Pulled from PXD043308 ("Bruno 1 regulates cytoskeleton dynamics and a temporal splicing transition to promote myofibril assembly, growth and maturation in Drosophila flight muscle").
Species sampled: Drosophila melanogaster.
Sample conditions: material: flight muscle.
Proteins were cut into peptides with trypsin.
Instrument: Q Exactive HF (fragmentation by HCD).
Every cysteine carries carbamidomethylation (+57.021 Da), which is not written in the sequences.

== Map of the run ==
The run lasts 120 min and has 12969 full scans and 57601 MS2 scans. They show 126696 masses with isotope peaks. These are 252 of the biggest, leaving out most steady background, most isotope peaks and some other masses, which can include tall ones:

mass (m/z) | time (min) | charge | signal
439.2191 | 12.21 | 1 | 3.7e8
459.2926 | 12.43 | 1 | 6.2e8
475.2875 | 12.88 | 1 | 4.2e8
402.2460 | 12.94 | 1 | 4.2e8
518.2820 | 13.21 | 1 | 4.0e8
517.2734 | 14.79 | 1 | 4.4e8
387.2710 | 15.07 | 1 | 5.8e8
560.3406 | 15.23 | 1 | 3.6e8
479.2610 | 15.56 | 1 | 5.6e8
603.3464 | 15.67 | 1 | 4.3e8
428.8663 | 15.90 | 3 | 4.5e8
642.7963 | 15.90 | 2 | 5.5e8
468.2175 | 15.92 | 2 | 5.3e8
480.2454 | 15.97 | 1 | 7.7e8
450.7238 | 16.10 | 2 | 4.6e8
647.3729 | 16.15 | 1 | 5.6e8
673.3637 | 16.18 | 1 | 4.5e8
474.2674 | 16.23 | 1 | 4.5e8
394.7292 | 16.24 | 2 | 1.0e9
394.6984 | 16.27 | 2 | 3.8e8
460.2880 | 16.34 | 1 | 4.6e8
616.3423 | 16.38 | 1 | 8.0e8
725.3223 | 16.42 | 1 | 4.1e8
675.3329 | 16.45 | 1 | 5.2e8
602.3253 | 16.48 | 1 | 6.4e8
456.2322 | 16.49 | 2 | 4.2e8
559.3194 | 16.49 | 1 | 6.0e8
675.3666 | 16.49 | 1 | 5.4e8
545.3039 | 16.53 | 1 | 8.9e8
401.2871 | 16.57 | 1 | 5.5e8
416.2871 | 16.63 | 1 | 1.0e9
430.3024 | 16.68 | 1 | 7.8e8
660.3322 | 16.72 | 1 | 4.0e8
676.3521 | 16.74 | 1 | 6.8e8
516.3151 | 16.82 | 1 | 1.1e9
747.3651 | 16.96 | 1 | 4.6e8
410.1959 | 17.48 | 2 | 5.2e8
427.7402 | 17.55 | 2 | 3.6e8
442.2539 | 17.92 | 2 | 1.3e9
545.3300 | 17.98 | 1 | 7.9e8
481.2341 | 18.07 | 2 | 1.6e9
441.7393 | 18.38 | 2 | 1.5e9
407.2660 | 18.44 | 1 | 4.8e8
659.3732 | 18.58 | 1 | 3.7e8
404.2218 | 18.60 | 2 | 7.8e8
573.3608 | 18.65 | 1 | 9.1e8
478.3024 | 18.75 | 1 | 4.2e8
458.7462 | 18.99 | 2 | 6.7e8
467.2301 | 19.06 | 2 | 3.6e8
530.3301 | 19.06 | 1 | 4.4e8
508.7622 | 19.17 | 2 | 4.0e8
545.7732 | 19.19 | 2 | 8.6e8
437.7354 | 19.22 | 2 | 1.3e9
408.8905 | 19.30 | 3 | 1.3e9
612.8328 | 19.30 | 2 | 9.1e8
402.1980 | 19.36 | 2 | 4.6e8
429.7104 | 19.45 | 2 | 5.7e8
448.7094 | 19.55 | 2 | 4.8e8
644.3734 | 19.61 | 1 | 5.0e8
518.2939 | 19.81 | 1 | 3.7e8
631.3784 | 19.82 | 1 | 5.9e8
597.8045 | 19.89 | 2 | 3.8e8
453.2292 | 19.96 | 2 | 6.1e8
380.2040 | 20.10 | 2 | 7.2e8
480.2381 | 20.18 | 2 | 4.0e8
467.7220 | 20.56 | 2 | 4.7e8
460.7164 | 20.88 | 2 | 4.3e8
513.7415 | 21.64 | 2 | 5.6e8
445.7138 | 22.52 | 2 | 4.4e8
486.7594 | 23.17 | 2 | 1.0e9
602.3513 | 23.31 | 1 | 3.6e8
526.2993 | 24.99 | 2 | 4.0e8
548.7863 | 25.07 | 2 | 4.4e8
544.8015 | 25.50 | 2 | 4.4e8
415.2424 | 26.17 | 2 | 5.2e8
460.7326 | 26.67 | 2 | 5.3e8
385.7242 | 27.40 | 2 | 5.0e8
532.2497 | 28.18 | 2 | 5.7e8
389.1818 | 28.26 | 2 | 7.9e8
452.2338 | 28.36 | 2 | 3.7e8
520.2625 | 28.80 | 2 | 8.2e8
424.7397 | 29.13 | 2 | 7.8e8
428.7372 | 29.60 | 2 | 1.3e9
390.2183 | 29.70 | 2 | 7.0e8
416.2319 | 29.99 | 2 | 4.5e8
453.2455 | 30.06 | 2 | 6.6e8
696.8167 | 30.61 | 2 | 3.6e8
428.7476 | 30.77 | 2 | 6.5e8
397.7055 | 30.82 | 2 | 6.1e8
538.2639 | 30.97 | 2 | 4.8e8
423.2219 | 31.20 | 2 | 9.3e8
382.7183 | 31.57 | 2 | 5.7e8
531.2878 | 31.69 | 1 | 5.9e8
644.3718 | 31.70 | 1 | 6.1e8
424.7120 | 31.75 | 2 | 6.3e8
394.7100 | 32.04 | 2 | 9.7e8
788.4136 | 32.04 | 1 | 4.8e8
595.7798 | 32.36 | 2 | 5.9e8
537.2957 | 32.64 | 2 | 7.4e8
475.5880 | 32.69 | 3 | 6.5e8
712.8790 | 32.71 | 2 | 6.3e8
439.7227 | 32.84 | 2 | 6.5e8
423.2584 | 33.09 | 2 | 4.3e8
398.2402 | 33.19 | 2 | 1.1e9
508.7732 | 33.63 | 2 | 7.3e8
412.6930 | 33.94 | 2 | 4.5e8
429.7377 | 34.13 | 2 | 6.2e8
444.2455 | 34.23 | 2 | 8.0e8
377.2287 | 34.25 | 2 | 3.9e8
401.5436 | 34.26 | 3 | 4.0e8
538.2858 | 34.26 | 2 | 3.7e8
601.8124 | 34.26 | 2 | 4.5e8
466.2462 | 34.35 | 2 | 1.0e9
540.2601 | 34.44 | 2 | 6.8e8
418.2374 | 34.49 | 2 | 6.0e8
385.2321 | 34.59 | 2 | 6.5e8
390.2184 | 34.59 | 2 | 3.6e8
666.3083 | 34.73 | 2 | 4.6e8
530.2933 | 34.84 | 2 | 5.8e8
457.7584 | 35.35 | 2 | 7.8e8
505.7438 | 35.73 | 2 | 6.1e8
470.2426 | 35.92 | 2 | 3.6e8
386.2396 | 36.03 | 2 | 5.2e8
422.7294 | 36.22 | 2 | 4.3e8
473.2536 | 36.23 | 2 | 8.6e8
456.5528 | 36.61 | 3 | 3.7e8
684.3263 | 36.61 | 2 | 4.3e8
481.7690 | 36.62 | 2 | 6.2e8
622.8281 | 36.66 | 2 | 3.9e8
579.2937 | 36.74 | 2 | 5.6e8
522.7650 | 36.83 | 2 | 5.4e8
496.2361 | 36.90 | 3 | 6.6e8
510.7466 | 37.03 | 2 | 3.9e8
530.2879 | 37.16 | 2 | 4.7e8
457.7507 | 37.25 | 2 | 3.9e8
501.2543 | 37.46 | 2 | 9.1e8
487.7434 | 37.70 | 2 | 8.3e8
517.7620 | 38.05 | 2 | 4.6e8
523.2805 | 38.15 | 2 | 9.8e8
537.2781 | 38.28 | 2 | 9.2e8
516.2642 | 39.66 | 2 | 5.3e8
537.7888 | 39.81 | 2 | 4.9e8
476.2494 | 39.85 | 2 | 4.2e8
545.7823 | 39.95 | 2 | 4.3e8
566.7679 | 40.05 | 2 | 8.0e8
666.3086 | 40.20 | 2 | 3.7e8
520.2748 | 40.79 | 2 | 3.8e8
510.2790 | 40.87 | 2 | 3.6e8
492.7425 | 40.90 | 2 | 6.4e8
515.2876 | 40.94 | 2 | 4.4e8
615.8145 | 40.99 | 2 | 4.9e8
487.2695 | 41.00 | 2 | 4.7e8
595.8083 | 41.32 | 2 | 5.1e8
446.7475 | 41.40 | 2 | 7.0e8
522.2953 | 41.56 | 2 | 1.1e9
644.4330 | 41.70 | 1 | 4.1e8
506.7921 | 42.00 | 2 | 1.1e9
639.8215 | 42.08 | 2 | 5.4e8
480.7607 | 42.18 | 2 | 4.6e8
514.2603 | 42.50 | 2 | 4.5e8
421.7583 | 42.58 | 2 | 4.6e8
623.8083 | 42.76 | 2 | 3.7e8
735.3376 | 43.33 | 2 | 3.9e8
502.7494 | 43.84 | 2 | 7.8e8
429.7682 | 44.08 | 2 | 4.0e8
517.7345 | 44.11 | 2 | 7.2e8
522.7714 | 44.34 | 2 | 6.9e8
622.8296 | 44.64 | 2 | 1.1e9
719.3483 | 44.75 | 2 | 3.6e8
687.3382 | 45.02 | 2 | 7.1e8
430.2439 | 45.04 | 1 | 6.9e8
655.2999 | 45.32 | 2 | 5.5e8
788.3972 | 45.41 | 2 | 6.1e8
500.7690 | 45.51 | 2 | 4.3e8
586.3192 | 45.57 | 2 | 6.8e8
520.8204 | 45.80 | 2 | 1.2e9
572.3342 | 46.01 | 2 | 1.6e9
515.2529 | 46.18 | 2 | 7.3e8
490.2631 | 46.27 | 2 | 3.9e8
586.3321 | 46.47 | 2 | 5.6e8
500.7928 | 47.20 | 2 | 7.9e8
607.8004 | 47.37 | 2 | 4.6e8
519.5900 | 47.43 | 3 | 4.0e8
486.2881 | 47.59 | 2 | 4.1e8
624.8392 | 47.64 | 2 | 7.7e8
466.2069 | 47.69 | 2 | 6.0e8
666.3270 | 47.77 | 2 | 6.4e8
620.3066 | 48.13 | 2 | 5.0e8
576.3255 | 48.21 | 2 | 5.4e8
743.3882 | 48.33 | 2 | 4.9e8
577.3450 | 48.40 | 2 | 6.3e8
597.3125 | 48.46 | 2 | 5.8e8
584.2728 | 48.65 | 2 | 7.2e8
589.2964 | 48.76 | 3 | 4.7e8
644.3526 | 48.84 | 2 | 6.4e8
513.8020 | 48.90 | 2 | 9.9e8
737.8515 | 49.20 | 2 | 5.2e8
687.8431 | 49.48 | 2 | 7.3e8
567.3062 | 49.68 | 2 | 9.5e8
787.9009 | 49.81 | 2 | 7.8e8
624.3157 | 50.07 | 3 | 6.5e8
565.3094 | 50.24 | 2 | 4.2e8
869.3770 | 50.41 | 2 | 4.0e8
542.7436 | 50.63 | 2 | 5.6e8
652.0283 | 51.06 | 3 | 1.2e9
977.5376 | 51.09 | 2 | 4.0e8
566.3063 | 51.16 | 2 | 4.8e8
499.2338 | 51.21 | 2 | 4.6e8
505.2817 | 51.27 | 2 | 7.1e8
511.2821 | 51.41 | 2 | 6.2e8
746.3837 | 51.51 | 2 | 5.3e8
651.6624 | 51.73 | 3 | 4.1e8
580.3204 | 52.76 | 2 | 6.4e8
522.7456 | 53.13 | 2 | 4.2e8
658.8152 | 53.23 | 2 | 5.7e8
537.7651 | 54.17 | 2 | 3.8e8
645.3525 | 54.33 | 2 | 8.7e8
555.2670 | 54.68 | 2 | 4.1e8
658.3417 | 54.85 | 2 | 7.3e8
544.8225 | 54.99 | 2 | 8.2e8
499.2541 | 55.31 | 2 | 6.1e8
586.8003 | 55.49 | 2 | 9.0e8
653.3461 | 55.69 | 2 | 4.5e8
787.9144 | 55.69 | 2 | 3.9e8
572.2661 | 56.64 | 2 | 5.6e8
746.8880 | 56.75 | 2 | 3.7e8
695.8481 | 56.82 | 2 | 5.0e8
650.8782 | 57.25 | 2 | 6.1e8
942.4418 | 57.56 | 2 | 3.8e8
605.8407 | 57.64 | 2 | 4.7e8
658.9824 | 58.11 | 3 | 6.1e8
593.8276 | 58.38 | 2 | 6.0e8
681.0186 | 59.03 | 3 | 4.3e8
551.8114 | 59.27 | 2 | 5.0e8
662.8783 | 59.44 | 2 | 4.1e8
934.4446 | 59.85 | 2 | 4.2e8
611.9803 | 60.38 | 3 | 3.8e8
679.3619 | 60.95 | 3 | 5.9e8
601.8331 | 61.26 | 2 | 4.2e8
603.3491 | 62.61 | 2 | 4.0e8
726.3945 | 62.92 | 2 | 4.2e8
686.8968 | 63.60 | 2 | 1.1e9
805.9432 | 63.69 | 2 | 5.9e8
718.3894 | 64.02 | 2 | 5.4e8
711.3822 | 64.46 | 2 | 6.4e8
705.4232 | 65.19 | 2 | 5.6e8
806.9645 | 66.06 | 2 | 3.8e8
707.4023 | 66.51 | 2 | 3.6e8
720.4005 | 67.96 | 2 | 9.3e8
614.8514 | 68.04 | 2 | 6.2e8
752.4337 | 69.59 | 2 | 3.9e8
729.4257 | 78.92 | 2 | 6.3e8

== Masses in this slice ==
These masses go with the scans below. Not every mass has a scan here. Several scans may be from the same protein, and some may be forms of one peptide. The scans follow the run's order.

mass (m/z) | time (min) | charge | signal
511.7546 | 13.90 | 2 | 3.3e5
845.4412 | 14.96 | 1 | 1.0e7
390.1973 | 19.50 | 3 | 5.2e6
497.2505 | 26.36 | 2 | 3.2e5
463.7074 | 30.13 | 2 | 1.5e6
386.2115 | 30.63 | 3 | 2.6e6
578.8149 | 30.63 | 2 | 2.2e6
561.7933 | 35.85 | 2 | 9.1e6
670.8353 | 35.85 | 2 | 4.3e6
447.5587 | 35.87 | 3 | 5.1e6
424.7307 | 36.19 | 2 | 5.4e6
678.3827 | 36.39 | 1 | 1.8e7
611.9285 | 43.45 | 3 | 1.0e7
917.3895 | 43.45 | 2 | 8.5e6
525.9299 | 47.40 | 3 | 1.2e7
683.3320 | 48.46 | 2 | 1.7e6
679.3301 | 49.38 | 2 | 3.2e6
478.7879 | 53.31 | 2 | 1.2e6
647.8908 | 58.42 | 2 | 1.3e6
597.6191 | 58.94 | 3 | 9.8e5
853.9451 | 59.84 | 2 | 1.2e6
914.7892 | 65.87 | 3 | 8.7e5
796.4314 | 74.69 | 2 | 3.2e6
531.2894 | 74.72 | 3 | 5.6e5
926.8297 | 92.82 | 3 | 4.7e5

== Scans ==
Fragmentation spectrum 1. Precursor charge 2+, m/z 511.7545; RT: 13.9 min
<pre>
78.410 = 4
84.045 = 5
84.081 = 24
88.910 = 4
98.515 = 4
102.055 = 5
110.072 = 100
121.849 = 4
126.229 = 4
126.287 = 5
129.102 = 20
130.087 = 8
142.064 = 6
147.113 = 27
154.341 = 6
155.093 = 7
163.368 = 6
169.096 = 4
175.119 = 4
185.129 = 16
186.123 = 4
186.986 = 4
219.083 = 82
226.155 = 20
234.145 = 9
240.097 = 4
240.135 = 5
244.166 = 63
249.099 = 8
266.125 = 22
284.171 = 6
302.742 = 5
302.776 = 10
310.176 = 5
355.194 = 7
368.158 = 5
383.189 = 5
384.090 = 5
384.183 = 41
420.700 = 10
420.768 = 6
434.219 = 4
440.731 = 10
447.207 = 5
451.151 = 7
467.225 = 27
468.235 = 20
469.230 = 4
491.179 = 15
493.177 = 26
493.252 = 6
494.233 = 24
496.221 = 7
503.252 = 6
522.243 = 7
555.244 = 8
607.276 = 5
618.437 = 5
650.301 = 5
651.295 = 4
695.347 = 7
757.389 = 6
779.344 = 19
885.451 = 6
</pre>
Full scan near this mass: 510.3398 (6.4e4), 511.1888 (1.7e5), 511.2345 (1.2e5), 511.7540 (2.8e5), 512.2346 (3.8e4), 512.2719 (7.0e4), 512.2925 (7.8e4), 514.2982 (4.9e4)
Explained peaks: 147.113 -> y1 | 244.166 -> y2 | 757.389 -> y6 | 885.451 -> y7 | 266.125 -> b2 | 522.243 -> b4 | 650.301 -> b5 | 779.344 -> b6 | 129.102 -> y1-H2O | 130.087 -> y1-NH3 | 226.155 -> y2-H2O | 355.194 -> y3-H2O | 434.219 -> y7-H2O++ | 249.099 -> b2-NH3 | 84.045 -> imm(E-H2O) | 84.081 -> imm(K-NH3) | 102.055 -> imm(E) | 110.072 -> imm(H)
Assignment: HQQQQEPK - confident, 99%

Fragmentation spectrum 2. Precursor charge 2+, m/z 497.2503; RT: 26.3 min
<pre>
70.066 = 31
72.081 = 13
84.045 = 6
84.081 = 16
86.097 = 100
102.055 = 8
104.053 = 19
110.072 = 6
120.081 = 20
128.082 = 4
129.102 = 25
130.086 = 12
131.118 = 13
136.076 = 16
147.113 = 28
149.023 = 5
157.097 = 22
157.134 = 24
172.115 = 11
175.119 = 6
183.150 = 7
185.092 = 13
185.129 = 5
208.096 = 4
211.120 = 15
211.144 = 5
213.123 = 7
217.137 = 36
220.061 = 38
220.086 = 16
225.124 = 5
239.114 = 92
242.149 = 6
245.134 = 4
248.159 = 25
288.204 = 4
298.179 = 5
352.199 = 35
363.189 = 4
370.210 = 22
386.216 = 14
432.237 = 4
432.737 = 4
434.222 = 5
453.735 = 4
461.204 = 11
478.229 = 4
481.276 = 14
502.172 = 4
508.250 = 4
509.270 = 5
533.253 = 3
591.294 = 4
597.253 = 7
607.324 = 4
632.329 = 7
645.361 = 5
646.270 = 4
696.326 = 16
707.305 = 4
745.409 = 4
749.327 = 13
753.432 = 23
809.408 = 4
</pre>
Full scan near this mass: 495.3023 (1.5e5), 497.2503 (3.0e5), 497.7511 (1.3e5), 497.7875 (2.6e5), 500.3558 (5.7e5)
Explained peaks: 147.113 -> y1 | 248.159 -> y2 | 597.253 -> y5 | 696.326 -> y6 | 809.408 -> y7 | 453.735 -> y8++ | 185.092 -> b2 | 298.179 -> b3 | 129.102 -> y1-H2O | 130.086 -> y1-NH3 | 632.329 -> y6-CH4SO | 745.409 -> y7-CH4SO | 157.097 -> a2 | 70.066 -> imm(P) | 72.081 -> imm(V) | 84.081 -> imm(K-NH3) | 86.097 -> imm(L/I) | 104.053 -> imm(M)
Assignment: SPIVDM[Oxidation]STK - confident, 99%

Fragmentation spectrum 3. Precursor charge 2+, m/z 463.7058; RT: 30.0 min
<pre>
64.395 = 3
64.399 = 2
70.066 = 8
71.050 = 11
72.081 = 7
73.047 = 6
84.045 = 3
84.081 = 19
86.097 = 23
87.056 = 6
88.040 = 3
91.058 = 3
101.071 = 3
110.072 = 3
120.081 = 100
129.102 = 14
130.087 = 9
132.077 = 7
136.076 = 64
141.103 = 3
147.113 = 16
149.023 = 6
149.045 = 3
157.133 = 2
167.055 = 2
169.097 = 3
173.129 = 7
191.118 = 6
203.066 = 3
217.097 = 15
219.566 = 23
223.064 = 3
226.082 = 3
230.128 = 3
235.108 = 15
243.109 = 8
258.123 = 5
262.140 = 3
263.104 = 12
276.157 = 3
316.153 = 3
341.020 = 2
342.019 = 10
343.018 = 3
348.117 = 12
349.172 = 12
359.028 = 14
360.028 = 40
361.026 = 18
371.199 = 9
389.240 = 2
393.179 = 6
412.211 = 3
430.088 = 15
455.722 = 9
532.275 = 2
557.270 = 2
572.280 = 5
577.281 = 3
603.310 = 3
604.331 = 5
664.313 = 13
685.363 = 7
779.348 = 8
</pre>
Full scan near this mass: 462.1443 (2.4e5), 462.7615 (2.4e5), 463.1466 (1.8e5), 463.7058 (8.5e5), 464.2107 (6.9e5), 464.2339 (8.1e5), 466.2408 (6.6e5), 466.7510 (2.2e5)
Explained peaks: 147.113 -> y1 | 262.140 -> y2 | 349.172 -> y3 | 577.281 -> y5 | 664.313 -> y6 | 779.348 -> y7 | 263.104 -> b2 | 129.102 -> y1-H2O | 130.087 -> y1-NH3 | 235.108 -> a2 | 316.153 -> int. DSI | 84.081 -> imm(K-NH3) | 86.097 -> imm(L/I) | 88.040 -> imm(D) | 120.081 -> imm(F)
Assignment: FDSIDSDK - fairly confident, 90%

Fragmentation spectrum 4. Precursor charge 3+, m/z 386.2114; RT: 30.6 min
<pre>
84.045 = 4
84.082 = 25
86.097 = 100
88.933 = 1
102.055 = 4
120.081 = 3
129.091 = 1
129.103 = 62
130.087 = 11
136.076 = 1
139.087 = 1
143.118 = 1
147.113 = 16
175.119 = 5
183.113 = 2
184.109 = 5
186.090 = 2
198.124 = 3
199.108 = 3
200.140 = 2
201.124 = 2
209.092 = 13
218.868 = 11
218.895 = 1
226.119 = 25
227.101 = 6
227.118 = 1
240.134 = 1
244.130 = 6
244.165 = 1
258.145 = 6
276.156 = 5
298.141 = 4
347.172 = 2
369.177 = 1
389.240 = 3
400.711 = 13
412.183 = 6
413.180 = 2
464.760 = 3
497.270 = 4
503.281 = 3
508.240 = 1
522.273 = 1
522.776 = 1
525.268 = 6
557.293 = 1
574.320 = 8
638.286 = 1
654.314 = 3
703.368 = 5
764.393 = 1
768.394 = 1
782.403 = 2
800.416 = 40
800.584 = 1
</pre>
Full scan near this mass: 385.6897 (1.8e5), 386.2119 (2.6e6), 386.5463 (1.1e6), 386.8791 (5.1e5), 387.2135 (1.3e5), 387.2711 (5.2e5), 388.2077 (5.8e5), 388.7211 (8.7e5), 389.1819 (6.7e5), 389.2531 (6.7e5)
Explained peaks: 147.113 -> y1 | 276.156 -> y2 | 389.240 -> y3 | 503.281 -> y4 | 574.320 -> y5 | 703.368 -> y6 | 800.416 -> y7 | 400.711 -> y7++ | 464.760 -> y8++ | 522.273 -> y9++ | 768.394 -> b7 | 129.103 -> y1-H2O | 130.087 -> y1-NH3 | 258.145 -> y2-H2O | 557.293 -> y5-NH3 | 782.403 -> y7-H2O | 201.124 -> a2 | 186.090 -> int. AN | 199.108 -> int. PE-CO | 209.092 -> int. PE-H2O | 227.101 -> int. PE | 244.130 -> int. DK | 298.141 -> int. PEA | 412.183 -> int. PEAN | 525.268 -> int. PEANI | 654.314 -> int. PEANIE | 84.045 -> imm(E-H2O) | 84.082 -> imm(K-NH3) | 86.097 -> imm(L/I) | 102.055 -> imm(E) | 522.776 -> y9++ 13C
Assignment: IDKPEANIEK - confident, 99%

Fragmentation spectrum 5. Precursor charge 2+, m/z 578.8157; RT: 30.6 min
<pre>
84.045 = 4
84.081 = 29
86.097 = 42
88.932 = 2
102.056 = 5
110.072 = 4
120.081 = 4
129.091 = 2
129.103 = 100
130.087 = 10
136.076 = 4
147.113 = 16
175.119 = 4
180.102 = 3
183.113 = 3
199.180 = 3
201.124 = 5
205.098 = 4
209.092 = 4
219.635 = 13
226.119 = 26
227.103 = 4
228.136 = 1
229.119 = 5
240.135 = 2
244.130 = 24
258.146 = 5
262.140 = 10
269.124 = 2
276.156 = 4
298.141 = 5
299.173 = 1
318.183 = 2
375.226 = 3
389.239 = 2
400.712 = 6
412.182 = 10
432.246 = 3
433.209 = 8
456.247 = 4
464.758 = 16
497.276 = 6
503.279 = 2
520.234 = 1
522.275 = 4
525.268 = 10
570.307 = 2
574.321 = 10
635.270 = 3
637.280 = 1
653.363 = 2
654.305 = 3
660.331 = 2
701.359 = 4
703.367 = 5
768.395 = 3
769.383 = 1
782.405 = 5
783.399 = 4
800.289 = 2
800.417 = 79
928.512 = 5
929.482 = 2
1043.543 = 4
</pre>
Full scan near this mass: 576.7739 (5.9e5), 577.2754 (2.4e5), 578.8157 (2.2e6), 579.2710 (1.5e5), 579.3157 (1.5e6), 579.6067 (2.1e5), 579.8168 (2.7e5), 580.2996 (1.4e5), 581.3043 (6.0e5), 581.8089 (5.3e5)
Same neutral mass as scan 4, in a different charge state and at about the same time. Recurring here: scan 4's y3, y4, y5, y6, y7, y7++, y8++ and y9++.
Explained peaks: 147.113 -> y1 | 276.156 -> y2 | 389.239 -> y3 | 503.279 -> y4 | 574.321 -> y5 | 703.367 -> y6 | 800.417 -> y7 | 400.712 -> y7++ | 928.512 -> y8 | 464.758 -> y8++ | 1043.543 -> y9 | 522.275 -> y9++ | 229.119 -> b2 | 768.395 -> b7 | 129.103 -> y1-H2O | 130.087 -> y1-NH3 | 258.146 -> y2-H2O | 782.405 -> y7-H2O | 783.399 -> y7-NH3 | 456.247 -> y8-NH3++ | 201.124 -> a2 | 570.307 -> prec-NH3++ | 209.092 -> int. PE-H2O | 227.103 -> int. PE | 228.136 -> int. NI | 244.130 -> int. DK | 298.141 -> int. PEA | 299.173 -> int. ANI | 412.182 -> int. PEAN | 525.268 -> int. PEANI | 84.045 -> imm(E-H2O) | 84.081 -> imm(K-NH3) | 86.097 -> imm(L/I) | 102.056 -> imm(E)
Assignment: IDKPEANIEK - confident, 99%

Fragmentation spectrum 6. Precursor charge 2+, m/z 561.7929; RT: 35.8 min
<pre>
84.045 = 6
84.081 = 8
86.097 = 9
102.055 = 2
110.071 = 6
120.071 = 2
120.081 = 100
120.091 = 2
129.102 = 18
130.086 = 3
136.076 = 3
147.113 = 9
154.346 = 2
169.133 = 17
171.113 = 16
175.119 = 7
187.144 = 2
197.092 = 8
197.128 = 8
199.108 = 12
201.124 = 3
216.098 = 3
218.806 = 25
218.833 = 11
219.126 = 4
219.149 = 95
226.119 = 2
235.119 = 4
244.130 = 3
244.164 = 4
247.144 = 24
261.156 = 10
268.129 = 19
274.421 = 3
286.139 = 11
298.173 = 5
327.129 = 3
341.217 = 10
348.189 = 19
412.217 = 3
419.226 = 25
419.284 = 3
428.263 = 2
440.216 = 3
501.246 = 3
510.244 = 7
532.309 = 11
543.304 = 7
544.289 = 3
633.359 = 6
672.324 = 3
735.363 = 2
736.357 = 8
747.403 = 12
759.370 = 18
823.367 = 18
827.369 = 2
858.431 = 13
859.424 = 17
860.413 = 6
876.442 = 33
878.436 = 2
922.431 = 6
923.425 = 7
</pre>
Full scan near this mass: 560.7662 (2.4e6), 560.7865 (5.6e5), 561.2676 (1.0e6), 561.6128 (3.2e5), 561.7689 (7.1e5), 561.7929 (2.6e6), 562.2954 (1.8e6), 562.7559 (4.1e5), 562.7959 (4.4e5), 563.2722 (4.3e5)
Explained peaks: 147.113 -> y1 | 261.156 -> y2 | 348.189 -> y3 | 419.226 -> y4 | 532.309 -> y5 | 633.359 -> y6 | 747.403 -> y7 | 876.442 -> y8 | 247.144 -> b2 | 129.102 -> y1-H2O | 130.086 -> y1-NH3 | 244.130 -> y2-NH3 | 858.431 -> y8-H2O | 219.149 -> a2 | 216.098 -> int. NT | 84.045 -> imm(E-H2O) | 84.081 -> imm(K-NH3) | 86.097 -> imm(L/I) | 102.055 -> imm(E) | 120.081 -> imm(F)
Assignment: FVENTIASNK - confident, 99%

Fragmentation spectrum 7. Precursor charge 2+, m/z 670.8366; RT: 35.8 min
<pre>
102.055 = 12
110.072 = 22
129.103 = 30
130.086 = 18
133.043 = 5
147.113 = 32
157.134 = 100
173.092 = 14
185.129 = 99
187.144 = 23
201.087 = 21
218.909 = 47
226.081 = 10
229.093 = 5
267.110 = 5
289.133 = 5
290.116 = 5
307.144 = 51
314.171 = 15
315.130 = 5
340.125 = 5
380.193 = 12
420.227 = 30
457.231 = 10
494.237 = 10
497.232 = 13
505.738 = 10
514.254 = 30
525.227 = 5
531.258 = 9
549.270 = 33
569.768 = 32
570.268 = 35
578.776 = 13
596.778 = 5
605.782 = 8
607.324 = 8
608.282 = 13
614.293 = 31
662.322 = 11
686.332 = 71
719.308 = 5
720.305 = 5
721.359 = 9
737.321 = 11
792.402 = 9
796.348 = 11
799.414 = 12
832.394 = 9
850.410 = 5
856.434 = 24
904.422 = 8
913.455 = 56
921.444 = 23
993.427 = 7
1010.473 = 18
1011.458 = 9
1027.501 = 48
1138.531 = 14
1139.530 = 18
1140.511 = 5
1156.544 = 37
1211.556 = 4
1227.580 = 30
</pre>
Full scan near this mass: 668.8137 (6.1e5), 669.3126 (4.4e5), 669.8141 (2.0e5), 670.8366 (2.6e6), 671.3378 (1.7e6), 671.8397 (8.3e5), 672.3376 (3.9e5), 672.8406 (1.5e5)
Explained peaks: 147.113 -> y1 | 307.144 -> y2 | 420.227 -> y3 | 549.270 -> y4 | 686.332 -> y5 | 799.414 -> y6 | 856.434 -> y7 | 913.455 -> y8 | 457.231 -> y8++ | 1027.501 -> y9 | 514.254 -> y9++ | 1156.544 -> y10 | 578.776 -> y10++ | 1227.580 -> y11 | 614.293 -> y11++ | 185.129 -> b2 | 314.171 -> b3 | 792.402 -> b8 | 921.444 -> b9 | 129.103 -> y1-H2O | 130.086 -> y1-NH3 | 289.133 -> y2-H2O | 290.116 -> y2-NH3 | 531.258 -> y4-H2O | 1010.473 -> y9-NH3 | 505.738 -> y9-NH3++ | 1138.531 -> y10-H2O | 569.768 -> y10-H2O++ | 570.268 -> y10-NH3++ | 605.782 -> y11-NH3++ | 525.227 -> b6-NH3 | 904.422 -> b9-NH3 | 157.134 -> a2 | 662.322 -> prec-NH3++ | 173.092 -> int. AE-CO | 201.087 -> int. AE | 229.093 -> int. NGG | 267.110 -> int. HE | 315.130 -> int. AEN | 380.193 -> int. IHE | 102.055 -> imm(E) | 110.072 -> imm(H) | 133.043 -> imm(C(cam)) | 1139.530 -> y10-H2O 13C
Assignment: IAENGGIHELCK - confident, 99%

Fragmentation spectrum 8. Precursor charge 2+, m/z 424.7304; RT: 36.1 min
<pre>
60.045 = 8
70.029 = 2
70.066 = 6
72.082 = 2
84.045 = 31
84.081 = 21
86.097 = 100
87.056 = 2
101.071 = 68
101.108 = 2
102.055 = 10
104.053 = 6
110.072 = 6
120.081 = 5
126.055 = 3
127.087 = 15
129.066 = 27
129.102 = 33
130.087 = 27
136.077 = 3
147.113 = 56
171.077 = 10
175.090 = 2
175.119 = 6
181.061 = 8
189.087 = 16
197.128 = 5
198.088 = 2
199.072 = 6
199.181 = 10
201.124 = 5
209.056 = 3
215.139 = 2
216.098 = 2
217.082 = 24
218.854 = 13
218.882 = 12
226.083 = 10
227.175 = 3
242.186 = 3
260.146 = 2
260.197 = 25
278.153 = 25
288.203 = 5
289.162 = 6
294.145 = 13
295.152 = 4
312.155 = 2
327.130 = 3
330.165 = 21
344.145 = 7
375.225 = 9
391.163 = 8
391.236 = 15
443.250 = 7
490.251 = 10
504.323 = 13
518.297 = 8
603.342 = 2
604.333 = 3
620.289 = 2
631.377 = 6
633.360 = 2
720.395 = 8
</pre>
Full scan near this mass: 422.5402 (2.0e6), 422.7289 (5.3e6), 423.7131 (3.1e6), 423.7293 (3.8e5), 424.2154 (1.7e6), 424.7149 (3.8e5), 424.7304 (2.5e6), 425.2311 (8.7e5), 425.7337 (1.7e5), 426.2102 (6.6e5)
Explained peaks: 147.113 -> y1 | 278.153 -> y2 | 391.236 -> y3 | 504.323 -> y4 | 633.360 -> y5 | 720.395 -> y6 | 129.066 -> b2 | 216.098 -> b3 | 129.102 -> y1-H2O | 130.087 -> y1-NH3 | 198.088 -> b3-H2O | 327.130 -> b4-H2O | 101.071 -> a2 | 189.087 -> int. SE-CO | 199.072 -> int. SE-H2O | 199.181 -> int. II-CO | 217.082 -> int. SE | 227.175 -> int. II | 312.155 -> int. SEI-H2O | 330.165 -> int. SEI | 443.250 -> int. SEII | 60.045 -> imm(S) | 84.045 -> imm(E-H2O) | 84.081 -> imm(K-NH3) | 86.097 -> imm(L/I) | 101.108 -> imm(K) | 102.055 -> imm(E) | 104.053 -> imm(M)
Assignment: GASEIIMK - confident, 99%

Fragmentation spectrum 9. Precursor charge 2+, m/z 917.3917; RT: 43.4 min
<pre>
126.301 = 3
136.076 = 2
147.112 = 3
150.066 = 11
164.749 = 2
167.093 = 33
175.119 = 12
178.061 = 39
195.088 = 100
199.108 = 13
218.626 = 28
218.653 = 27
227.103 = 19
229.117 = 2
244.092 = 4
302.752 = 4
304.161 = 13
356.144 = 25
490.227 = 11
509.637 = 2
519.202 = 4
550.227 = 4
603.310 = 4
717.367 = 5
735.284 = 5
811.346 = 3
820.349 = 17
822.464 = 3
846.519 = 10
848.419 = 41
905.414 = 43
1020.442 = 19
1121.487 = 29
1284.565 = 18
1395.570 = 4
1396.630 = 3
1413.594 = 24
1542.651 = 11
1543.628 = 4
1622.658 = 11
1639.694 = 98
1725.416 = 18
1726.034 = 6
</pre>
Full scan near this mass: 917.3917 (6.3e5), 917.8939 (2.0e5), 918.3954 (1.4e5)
Explained peaks: 175.119 -> y1 | 304.161 -> y2 | 490.227 -> y4 | 603.310 -> y5 | 905.414 -> y8 | 1020.442 -> y9 | 1121.487 -> y10 | 1413.594 -> y12 | 1542.651 -> y13 | 1639.694 -> y14 | 820.349 -> y14++ | 195.088 -> b2 | 550.227 -> b5 | 1622.658 -> y14-NH3 | 811.346 -> y14-H2O++ | 167.093 -> a2 | 199.108 -> int. PE-CO | 227.103 -> int. PE | 356.144 -> int. PEE | 735.284 -> int. PEEYTD | 136.076 -> imm(Y)
Assignment: GHPEEYTDGMNLGEER - confident, 99%

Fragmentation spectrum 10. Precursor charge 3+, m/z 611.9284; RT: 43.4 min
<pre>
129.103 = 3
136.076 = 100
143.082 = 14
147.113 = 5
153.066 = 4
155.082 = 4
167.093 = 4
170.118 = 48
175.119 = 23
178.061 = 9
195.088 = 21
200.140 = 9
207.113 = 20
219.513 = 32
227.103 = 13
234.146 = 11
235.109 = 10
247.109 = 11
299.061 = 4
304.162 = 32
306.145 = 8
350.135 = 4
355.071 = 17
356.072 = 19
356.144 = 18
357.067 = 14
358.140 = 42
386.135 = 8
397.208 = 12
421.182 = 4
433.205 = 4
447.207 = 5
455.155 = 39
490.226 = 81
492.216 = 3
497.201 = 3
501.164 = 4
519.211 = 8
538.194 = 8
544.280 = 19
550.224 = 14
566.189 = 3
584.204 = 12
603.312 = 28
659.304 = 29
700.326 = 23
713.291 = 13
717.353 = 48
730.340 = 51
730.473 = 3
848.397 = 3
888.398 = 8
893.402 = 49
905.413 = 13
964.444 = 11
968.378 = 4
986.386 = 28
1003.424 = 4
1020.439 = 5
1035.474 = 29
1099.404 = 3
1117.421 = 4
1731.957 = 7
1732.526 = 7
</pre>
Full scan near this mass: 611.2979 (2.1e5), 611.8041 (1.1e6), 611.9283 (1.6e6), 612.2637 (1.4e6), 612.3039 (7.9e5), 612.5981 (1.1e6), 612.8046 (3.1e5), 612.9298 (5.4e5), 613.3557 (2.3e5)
Same neutral mass as scan 9, in a different charge state and at about the same time. The peaks in common include that scan's b2, b5, y1, y2, y4, y5, y8 and y9.
Explained peaks: 175.119 -> y1 | 304.162 -> y2 | 433.205 -> y3 | 490.226 -> y4 | 603.312 -> y5 | 717.353 -> y6 | 848.397 -> y7 | 905.413 -> y8 | 1020.439 -> y9 | 195.088 -> b2 | 421.182 -> b4 | 550.224 -> b5 | 713.291 -> b6 | 986.386 -> b9 | 1117.421 -> b10 | 700.326 -> y6-NH3 | 888.398 -> y8-NH3 | 1003.424 -> y9-NH3 | 968.378 -> b9-H2O | 1099.404 -> b10-H2O | 167.093 -> a2 | 227.103 -> int. PE | 356.144 -> int. PEE | 519.211 -> int. PEEY | 136.076 -> imm(Y)
Assignment: GHPEEYTDGMNLGEER - confident, 99%

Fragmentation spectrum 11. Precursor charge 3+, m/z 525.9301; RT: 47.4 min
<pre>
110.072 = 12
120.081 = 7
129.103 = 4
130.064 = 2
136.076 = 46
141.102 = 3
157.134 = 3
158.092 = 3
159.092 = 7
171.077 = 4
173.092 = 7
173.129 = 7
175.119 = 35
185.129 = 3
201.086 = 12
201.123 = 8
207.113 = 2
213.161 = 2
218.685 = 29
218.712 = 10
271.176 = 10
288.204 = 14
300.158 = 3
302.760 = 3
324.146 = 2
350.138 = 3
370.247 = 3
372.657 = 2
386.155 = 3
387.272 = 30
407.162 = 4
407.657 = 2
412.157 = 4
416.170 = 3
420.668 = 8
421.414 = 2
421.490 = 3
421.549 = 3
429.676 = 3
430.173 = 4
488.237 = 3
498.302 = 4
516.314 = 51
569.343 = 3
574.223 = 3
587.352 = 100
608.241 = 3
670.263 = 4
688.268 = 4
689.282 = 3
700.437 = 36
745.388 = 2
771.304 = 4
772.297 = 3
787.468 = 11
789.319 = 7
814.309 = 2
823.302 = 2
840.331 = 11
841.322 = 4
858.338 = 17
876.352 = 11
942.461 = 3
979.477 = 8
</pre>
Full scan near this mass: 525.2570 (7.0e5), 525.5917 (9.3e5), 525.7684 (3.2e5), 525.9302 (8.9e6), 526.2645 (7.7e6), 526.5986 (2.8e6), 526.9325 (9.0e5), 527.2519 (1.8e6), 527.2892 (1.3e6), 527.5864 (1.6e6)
Explained peaks: 175.119 -> y1 | 288.204 -> y2 | 387.272 -> y3 | 516.314 -> y4 | 587.352 -> y5 | 700.437 -> y6 | 787.468 -> y7 | 574.223 -> b5 | 688.268 -> b6 | 789.319 -> b7 | 876.352 -> b8 | 158.092 -> y1-NH3 | 271.176 -> y2-NH3 | 370.247 -> y3-NH3 | 498.302 -> y4-H2O | 569.343 -> y5-H2O | 670.263 -> b6-H2O | 771.304 -> b7-H2O | 772.297 -> b7-NH3 | 386.155 -> b7-H2O++ | 858.338 -> b8-H2O | 429.676 -> b8-H2O++ | 157.134 -> int. LA-CO | 173.092 -> int. AE-CO | 173.129 -> int. SL-CO | 185.129 -> int. LA | 201.086 -> int. AE | 201.123 -> int. SL | 213.161 -> int. VL | 300.158 -> int. AEV | 110.072 -> imm(H) | 136.076 -> imm(Y)
Assignment: YGDHTNTSLAEVLR - confident, 99%

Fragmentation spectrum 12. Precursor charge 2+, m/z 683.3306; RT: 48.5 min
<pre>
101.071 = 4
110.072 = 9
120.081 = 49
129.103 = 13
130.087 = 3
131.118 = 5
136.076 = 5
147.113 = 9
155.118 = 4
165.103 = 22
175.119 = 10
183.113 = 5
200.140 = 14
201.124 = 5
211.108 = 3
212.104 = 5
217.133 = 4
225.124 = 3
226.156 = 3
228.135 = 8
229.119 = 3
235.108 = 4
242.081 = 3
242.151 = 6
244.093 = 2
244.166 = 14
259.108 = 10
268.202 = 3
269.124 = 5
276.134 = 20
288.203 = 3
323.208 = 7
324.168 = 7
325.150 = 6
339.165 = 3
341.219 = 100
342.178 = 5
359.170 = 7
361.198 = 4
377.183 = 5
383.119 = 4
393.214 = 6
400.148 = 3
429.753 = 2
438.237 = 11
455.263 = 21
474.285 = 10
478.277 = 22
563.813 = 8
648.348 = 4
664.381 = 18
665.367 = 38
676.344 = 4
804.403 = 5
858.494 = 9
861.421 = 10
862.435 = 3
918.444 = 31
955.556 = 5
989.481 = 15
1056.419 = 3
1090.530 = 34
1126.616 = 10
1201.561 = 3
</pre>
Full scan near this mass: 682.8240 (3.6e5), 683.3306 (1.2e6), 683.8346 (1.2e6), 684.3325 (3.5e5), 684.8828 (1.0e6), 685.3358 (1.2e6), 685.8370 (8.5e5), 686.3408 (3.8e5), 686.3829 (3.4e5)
Explained peaks: 175.119 -> y1 | 361.198 -> y2 | 474.285 -> y3 | 676.344 -> y5 | 804.403 -> y7 | 861.421 -> y8 | 918.444 -> y9 | 989.481 -> y10 | 1090.530 -> y11 | 276.134 -> b2 | 377.183 -> b3 | 1201.561 -> y12-NH3 | 259.108 -> b2-NH3 | 359.170 -> b3-H2O | 101.071 -> imm(Q) | 120.081 -> imm(F)
Assignment: FQTAGGGASDIWR - confident, 99%

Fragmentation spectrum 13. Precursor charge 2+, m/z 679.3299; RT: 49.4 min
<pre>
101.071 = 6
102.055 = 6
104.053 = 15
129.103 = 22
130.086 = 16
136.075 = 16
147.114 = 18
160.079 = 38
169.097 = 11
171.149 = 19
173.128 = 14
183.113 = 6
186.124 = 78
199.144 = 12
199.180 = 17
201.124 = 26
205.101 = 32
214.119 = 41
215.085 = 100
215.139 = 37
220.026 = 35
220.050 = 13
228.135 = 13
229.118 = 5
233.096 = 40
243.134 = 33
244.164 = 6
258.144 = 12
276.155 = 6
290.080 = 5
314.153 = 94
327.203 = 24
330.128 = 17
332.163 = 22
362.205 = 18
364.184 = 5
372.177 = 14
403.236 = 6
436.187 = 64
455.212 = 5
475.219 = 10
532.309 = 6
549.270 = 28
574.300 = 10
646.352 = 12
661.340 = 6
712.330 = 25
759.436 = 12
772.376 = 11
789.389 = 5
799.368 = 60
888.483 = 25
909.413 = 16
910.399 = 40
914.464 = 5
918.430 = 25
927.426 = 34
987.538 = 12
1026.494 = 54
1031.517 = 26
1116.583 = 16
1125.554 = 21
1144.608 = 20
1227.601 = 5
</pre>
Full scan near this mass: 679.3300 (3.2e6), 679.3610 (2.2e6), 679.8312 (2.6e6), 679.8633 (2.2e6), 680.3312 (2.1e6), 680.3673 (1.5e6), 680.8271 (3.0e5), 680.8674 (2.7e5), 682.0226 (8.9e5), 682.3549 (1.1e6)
Explained peaks: 147.114 -> y1 | 276.155 -> y2 | 436.187 -> y3 | 549.270 -> y4 | 712.330 -> y5 | 799.368 -> y6 | 927.426 -> y7 | 1026.494 -> y8 | 1125.554 -> y9 | 233.096 -> b2 | 332.163 -> b3 | 129.103 -> y1-H2O | 130.086 -> y1-NH3 | 258.144 -> y2-H2O | 909.413 -> y7-H2O | 910.399 -> y7-NH3 | 455.212 -> y7-H2O++ | 215.085 -> b2-H2O | 314.153 -> b3-H2O | 205.101 -> a2 | 171.149 -> int. VV-CO | 173.128 -> int. TV-CO | 183.113 -> int. TV-H2O | 199.144 -> int. VV | 201.124 -> int. TV | 228.135 -> int. VQ | 290.080 -> int. CE | 101.071 -> imm(Q) | 102.055 -> imm(E) | 104.053 -> imm(M) | 136.075 -> imm(Y)
Assignment: MTVVQSYICEK - confident, 99%
Looks chimeric with: NVIIEQSWGSPK (2+, m/z 679.36): 214.119 -> b2 | 244.164 -> y2 | 327.203 -> b3 | 574.300 -> y5 | 789.389 -> y7 | 918.430 -> y8 | 1031.517 -> y9 | 1144.608 -> y10

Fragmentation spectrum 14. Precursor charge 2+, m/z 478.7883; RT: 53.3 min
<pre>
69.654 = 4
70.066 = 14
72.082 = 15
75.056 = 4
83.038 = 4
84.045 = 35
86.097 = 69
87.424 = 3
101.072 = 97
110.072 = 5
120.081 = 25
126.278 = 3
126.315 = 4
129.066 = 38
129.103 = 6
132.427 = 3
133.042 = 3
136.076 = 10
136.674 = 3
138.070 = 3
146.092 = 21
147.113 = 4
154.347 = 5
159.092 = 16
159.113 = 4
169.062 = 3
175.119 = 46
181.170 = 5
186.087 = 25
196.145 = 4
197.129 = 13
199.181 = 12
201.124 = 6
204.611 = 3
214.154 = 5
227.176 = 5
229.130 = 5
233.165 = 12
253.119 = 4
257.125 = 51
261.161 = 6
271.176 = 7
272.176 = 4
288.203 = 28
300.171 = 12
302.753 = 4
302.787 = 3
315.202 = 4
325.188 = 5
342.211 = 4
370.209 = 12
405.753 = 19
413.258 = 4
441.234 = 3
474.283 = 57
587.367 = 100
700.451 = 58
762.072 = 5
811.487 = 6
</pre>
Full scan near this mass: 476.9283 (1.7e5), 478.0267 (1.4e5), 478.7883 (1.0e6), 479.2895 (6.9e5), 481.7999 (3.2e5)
Explained peaks: 175.119 -> y1 | 288.203 -> y2 | 474.283 -> y3 | 587.367 -> y4 | 700.451 -> y5 | 129.066 -> b2 | 257.125 -> b3 | 370.209 -> b4 | 271.176 -> y2-NH3 | 811.487 -> y6-NH3 | 101.072 -> a2 | 229.130 -> a3 | 342.211 -> a4 | 186.087 -> int. GQ | 199.181 -> int. IL-CO | 227.176 -> int. IL | 272.176 -> int. LW-CO | 300.171 -> int. LW | 413.258 -> int. ILW | 84.045 -> imm(Q-NH3) | 86.097 -> imm(L/I) | 159.092 -> imm(W)
Assignment: AGQILWIR - confident, 99%

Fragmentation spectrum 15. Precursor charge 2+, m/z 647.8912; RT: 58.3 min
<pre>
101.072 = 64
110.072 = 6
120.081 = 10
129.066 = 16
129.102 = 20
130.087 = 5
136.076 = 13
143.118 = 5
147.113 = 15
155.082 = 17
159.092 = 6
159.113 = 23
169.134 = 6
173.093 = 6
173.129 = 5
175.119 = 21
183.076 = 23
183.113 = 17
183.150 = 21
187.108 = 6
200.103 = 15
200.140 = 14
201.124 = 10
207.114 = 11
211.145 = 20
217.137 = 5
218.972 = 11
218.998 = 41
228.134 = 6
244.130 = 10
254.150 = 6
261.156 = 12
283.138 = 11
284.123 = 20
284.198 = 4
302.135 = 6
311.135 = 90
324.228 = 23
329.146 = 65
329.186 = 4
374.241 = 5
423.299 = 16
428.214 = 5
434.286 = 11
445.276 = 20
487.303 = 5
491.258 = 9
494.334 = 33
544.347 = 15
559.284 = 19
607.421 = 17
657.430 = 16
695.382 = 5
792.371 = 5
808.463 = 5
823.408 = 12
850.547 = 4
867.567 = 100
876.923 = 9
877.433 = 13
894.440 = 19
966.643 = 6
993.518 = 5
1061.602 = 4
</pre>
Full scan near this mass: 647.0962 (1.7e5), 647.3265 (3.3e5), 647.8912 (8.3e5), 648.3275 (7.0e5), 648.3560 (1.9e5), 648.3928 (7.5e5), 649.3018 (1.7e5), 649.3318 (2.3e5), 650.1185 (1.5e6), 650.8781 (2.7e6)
Explained peaks: 147.113 -> y1 | 261.156 -> y2 | 374.241 -> y3 | 445.276 -> y4 | 544.347 -> y5 | 657.430 -> y6 | 867.567 -> y8 | 434.286 -> y8++ | 966.643 -> y9 | 329.146 -> b3 | 428.214 -> b4 | 129.102 -> y1-H2O | 130.087 -> y1-NH3 | 244.130 -> y2-NH3 | 850.547 -> y8-NH3 | 183.076 -> b2-H2O | 311.135 -> b3-H2O | 173.093 -> a2 | 284.198 -> int. IVA | 324.228 -> int. PII | 423.299 -> int. VPII | 494.334 -> int. PIIVA | 607.421 -> int. PIIVAL | 101.072 -> imm(Q)
Assignment: EAQVPIIVALNK - confident, 99%

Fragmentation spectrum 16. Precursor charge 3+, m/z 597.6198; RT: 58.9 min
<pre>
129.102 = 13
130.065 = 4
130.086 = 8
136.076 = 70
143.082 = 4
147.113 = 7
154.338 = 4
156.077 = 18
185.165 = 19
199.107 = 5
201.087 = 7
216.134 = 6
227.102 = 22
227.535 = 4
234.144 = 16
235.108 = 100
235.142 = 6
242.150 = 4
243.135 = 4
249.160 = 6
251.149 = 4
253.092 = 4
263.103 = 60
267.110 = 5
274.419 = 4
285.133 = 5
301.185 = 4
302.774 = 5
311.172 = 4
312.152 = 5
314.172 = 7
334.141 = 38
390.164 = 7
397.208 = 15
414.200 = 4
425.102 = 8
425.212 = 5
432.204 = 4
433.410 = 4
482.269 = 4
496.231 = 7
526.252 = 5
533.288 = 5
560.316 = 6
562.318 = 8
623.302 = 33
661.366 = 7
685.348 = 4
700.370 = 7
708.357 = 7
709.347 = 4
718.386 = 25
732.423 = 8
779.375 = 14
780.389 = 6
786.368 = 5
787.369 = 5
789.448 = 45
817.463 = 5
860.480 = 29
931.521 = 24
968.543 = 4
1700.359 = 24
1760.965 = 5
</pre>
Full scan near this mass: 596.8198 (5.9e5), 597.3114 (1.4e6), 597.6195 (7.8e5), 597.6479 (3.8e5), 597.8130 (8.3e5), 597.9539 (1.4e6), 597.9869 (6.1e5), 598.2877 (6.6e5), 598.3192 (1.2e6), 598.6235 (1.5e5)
Explained peaks: 147.113 -> y1 | 234.144 -> y2 | 397.208 -> y3 | 199.107 -> y3++ | 526.252 -> y4 | 623.302 -> y5 | 312.152 -> y5++ | 786.368 -> y6 | 708.357 -> b5 | 779.375 -> b6 | 129.102 -> y1-H2O | 130.086 -> y1-NH3 | 216.134 -> y2-H2O | 249.160 -> a2 | 390.164 -> int. PEY | 432.204 -> int. FHF | 136.076 -> imm(Y)
Assignment: YLFHFAPEYPEYSK - confident, 99%

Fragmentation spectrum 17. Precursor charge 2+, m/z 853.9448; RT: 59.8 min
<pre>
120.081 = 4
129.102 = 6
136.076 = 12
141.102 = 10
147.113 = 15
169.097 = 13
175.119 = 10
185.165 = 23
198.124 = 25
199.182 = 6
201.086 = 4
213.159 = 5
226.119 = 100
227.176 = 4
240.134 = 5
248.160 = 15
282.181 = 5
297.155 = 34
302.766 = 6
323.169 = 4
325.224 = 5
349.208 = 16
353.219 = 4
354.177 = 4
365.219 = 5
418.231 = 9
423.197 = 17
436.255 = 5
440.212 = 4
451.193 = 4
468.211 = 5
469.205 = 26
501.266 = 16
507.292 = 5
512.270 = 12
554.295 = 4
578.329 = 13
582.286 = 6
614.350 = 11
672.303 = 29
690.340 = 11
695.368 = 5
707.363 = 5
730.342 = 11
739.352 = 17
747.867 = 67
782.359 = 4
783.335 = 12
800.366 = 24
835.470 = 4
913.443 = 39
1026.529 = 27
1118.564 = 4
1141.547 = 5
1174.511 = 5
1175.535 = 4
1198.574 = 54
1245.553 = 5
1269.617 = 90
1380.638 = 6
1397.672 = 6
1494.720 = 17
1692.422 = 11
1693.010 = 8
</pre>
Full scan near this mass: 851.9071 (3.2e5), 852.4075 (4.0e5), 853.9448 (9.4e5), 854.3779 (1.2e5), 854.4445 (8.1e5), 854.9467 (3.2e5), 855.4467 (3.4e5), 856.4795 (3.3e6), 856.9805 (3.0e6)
Explained peaks: 147.113 -> y1 | 248.160 -> y2 | 349.208 -> y3 | 512.270 -> y4 | 672.303 -> y5 | 800.366 -> y6 | 913.443 -> y7 | 1026.529 -> y8 | 1141.547 -> y9 | 1198.574 -> y10 | 1269.617 -> y11 | 1397.672 -> y12 | 1494.720 -> y13 | 747.867 -> y13++ | 213.159 -> b2 | 129.102 -> y1-H2O | 783.335 -> y6-NH3 | 1380.638 -> y12-NH3 | 690.340 -> y12-H2O++ | 739.352 -> y13-NH3++ | 185.165 -> a2 | 198.124 -> int. PQ-CO | 199.182 -> int. IL-CO | 226.119 -> int. PQ | 227.176 -> int. IL | 297.155 -> int. PQA | 354.177 -> int. PQAG | 469.205 -> int. PQAGD | 582.286 -> int. PQAGDI | 136.076 -> imm(Y)
Assignment: VLPQAGDILQCYTTK - confident, 99%

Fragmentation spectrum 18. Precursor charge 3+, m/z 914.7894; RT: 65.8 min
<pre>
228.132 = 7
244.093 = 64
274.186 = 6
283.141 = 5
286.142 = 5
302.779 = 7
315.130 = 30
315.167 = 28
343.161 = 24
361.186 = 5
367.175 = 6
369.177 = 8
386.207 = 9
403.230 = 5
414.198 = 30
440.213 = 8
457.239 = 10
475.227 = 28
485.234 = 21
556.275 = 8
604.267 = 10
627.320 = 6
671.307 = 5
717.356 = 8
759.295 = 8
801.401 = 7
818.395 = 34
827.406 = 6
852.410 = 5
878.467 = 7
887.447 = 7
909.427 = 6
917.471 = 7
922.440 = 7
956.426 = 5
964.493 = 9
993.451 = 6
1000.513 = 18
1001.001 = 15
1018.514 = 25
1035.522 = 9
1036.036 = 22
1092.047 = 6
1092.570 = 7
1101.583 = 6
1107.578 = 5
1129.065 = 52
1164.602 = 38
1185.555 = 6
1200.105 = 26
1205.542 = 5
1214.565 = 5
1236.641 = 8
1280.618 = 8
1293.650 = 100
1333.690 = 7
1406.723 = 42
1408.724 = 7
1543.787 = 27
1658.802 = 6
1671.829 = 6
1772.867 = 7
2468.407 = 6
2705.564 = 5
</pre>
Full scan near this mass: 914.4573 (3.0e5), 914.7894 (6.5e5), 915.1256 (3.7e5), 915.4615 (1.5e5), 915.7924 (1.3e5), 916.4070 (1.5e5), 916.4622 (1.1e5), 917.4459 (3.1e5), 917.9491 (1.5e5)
Explained peaks: 361.186 -> y3 | 475.227 -> y4 | 604.267 -> y5 | 717.356 -> y6 | 818.395 -> y7 | 917.471 -> y8 | 1018.514 -> y9 | 1236.641 -> y11 | 1293.650 -> y12 | 1406.723 -> y13 | 1543.787 -> y14 | 1671.829 -> y15 | 1772.867 -> y16 | 1000.513 -> y19++ | 1036.036 -> y20++ | 1129.065 -> y22++ | 1164.602 -> y23++ | 1200.105 -> y24++ | 244.093 -> b3 | 343.161 -> b4 | 414.198 -> b5 | 485.234 -> b6 | 671.307 -> b8 | 827.406 -> y15-H2O++ | 1092.047 -> y21-NH3++ | 315.167 -> a4 | 457.239 -> a6 | 286.142 -> int. ADV | 315.130 -> int. GEAG | 367.175 -> int. TQH
Assignment: GADVAAGEAGGITQHIGAFTVTLENGER picked at isotope +1 - confident, 99%

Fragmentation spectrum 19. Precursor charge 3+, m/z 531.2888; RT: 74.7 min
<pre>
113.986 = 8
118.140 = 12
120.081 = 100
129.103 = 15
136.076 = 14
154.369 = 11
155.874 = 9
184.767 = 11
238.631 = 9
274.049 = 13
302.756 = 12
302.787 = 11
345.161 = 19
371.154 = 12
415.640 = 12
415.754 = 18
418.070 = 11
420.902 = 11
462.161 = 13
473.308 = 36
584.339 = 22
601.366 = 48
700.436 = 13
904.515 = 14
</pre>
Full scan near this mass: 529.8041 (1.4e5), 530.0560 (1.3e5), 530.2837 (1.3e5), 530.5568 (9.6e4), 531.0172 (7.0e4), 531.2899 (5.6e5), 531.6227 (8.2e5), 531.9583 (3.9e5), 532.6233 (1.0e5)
Explained peaks: 473.308 -> y5 | 601.366 -> y6 | 700.436 -> y7 | 904.515 -> y9 | 462.161 -> b4 | 129.103 -> y1-H2O | 584.339 -> y6-NH3 | 345.161 -> int. CAL | 120.081 -> imm(F)
Assignment: TECALLGFVQGLGVK - fairly confident, 90%

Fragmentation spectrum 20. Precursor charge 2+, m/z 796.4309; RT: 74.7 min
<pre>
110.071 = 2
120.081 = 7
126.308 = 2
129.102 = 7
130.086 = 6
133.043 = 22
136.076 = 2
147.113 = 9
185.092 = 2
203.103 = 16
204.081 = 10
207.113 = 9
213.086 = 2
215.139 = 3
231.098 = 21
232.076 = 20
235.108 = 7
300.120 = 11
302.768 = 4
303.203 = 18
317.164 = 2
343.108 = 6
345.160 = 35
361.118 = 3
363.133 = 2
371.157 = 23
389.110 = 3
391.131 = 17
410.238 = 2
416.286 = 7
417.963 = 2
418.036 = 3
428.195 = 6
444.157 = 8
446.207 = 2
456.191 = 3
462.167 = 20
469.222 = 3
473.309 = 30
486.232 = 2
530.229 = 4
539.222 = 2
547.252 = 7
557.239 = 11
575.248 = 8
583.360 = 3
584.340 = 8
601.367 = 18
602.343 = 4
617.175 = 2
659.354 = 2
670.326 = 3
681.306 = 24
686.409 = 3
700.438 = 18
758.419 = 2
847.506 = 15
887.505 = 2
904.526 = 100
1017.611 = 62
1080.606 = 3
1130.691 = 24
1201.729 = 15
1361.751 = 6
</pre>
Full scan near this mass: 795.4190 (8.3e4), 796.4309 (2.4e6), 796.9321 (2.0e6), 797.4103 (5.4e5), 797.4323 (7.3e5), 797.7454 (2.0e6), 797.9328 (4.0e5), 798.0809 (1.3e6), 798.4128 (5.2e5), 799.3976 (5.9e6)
Same neutral mass as scan 19, in a different charge state and at about the same time. Shared peaks include scan 19's b4, y5, y6, y7 and y9.
Explained peaks: 147.113 -> y1 | 303.203 -> y3 | 416.286 -> y4 | 473.309 -> y5 | 601.367 -> y6 | 700.438 -> y7 | 847.506 -> y8 | 904.526 -> y9 | 1017.611 -> y10 | 1130.691 -> y11 | 1201.729 -> y12 | 1361.751 -> y13 | 231.098 -> b2 | 391.131 -> b3 | 462.167 -> b4 | 575.248 -> b5 | 129.102 -> y1-H2O | 130.086 -> y1-NH3 | 584.340 -> y6-NH3 | 887.505 -> y9-NH3 | 213.086 -> b2-H2O | 444.157 -> b4-H2O | 557.239 -> b5-H2O | 670.326 -> b6-H2O | 203.103 -> a2 | 363.133 -> a3 | 547.252 -> a5 | 204.081 -> int. CA-CO | 232.076 -> int. CA | 343.108 -> int. ECA-H2O | 345.160 -> int. CAL | 361.118 -> int. ECA | 120.081 -> imm(F) | 133.043 -> imm(C(cam))
Assignment: TECALLGFVQGLGVK - confident, 99%

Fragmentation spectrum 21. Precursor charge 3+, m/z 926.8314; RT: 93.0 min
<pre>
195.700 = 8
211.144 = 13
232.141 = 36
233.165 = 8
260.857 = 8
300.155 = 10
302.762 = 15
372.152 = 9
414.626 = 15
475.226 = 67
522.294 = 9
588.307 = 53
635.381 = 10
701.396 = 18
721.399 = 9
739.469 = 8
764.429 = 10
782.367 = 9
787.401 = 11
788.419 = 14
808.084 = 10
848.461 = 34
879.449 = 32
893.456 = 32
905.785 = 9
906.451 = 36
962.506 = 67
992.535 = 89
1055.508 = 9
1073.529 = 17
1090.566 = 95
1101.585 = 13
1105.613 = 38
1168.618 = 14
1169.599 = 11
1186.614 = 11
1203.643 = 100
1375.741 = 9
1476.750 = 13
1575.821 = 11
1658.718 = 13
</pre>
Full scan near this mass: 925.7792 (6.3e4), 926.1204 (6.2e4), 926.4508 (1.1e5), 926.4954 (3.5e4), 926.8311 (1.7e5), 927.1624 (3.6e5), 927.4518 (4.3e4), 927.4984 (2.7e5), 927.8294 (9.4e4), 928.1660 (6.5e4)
Explained peaks: 232.141 -> y2 | 475.226 -> y4 | 588.307 -> y5 | 701.396 -> y6 | 848.461 -> y7 | 962.506 -> y8 | 1090.566 -> y9 | 1203.643 -> y10 | 1186.614 -> y21++ | 211.144 -> b2 | 635.381 -> b6 | 764.429 -> b7 | 893.456 -> b8 | 992.535 -> b9 | 1105.613 -> b10 | 1476.750 -> b14 | 1575.821 -> b15 | 1073.529 -> y9-NH3 | 300.155 -> int. LGE | 372.152 -> int. GEAN | 522.294 -> int. PPVEV
Assignment: LPPVEVEEVLGEANVLQNFLINEGR - confident, 99%

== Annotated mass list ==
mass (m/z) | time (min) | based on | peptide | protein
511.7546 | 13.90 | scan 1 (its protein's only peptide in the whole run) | HQQQQEPK | PMCA (rests on one peptide)
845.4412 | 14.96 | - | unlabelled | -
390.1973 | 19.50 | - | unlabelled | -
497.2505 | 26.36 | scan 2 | SPIVDM[Oxidation]STK | Grx1
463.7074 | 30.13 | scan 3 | FDSIDSDK | PMCA
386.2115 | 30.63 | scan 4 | IDKPEANIEK | mIF2
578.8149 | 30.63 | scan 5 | IDKPEANIEK | mIF2
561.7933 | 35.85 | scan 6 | FVENTIASNK | Grx1
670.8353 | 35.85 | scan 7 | IAENGGIHELCK | PMCA
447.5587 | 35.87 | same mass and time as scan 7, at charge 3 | IAENGGIHELCK | PMCA
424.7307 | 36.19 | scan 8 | GASEIIMK | PMCA
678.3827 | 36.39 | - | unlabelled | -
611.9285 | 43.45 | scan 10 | GHPEEYTDGMNLGEER | PMCA
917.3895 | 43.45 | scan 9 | GHPEEYTDGMNLGEER | PMCA
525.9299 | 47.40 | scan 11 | YGDHTNTSLAEVLR | PMCA
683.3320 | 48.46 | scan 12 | FQTAGGGASDIWR | mIF2
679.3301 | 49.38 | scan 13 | MTVVQSYICEK | PMCA
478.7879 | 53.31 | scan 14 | AGQILWIR | PMCA
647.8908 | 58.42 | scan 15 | EAQVPIIVALNK | mIF2
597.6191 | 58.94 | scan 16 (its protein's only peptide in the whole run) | YLFHFAPEYPEYSK | Cyp4e1 (rests on one peptide)
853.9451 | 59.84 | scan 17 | VLPQAGDILQCYTTK | mIF2
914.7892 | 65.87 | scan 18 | GADVAAGEAGGITQHIGAFTVTLENGER picked at isotope +1 | mIF2
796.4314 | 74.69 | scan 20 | TECALLGFVQGLGVK | PMCA
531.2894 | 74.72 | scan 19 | TECALLGFVQGLGVK | PMCA
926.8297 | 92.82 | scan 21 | LPPVEVEEVLGEANVLQNFLINEGR | mIF2

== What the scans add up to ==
- Scans 2 and 6: 2 peptides of Glutaredoxin-2, mitochondrial (Grx1, Q9VVT6). These scans cover residues 10-18 and 22-31 of its 114 residues.
- Scans 3, 7, 8, 9, 10, 11, 13, 14, 19 and 20: 8 peptides of Calcium-transporting ATPase (PMCA, Q9V4C7). These scans cover residues 33-44, 469-479, 529-543, 586-593, 1068-1091, 1095-1102 and 1148-1161 of its 1206 residues.
- Scans 4, 5, 12, 15, 17, 18 and 21: 6 peptides of FI21480p1 (mIF2, Q9VAV2). These scans cover residues 62-74, 184-211, 260-281, 583-607 and 670-684 of its 696 residues.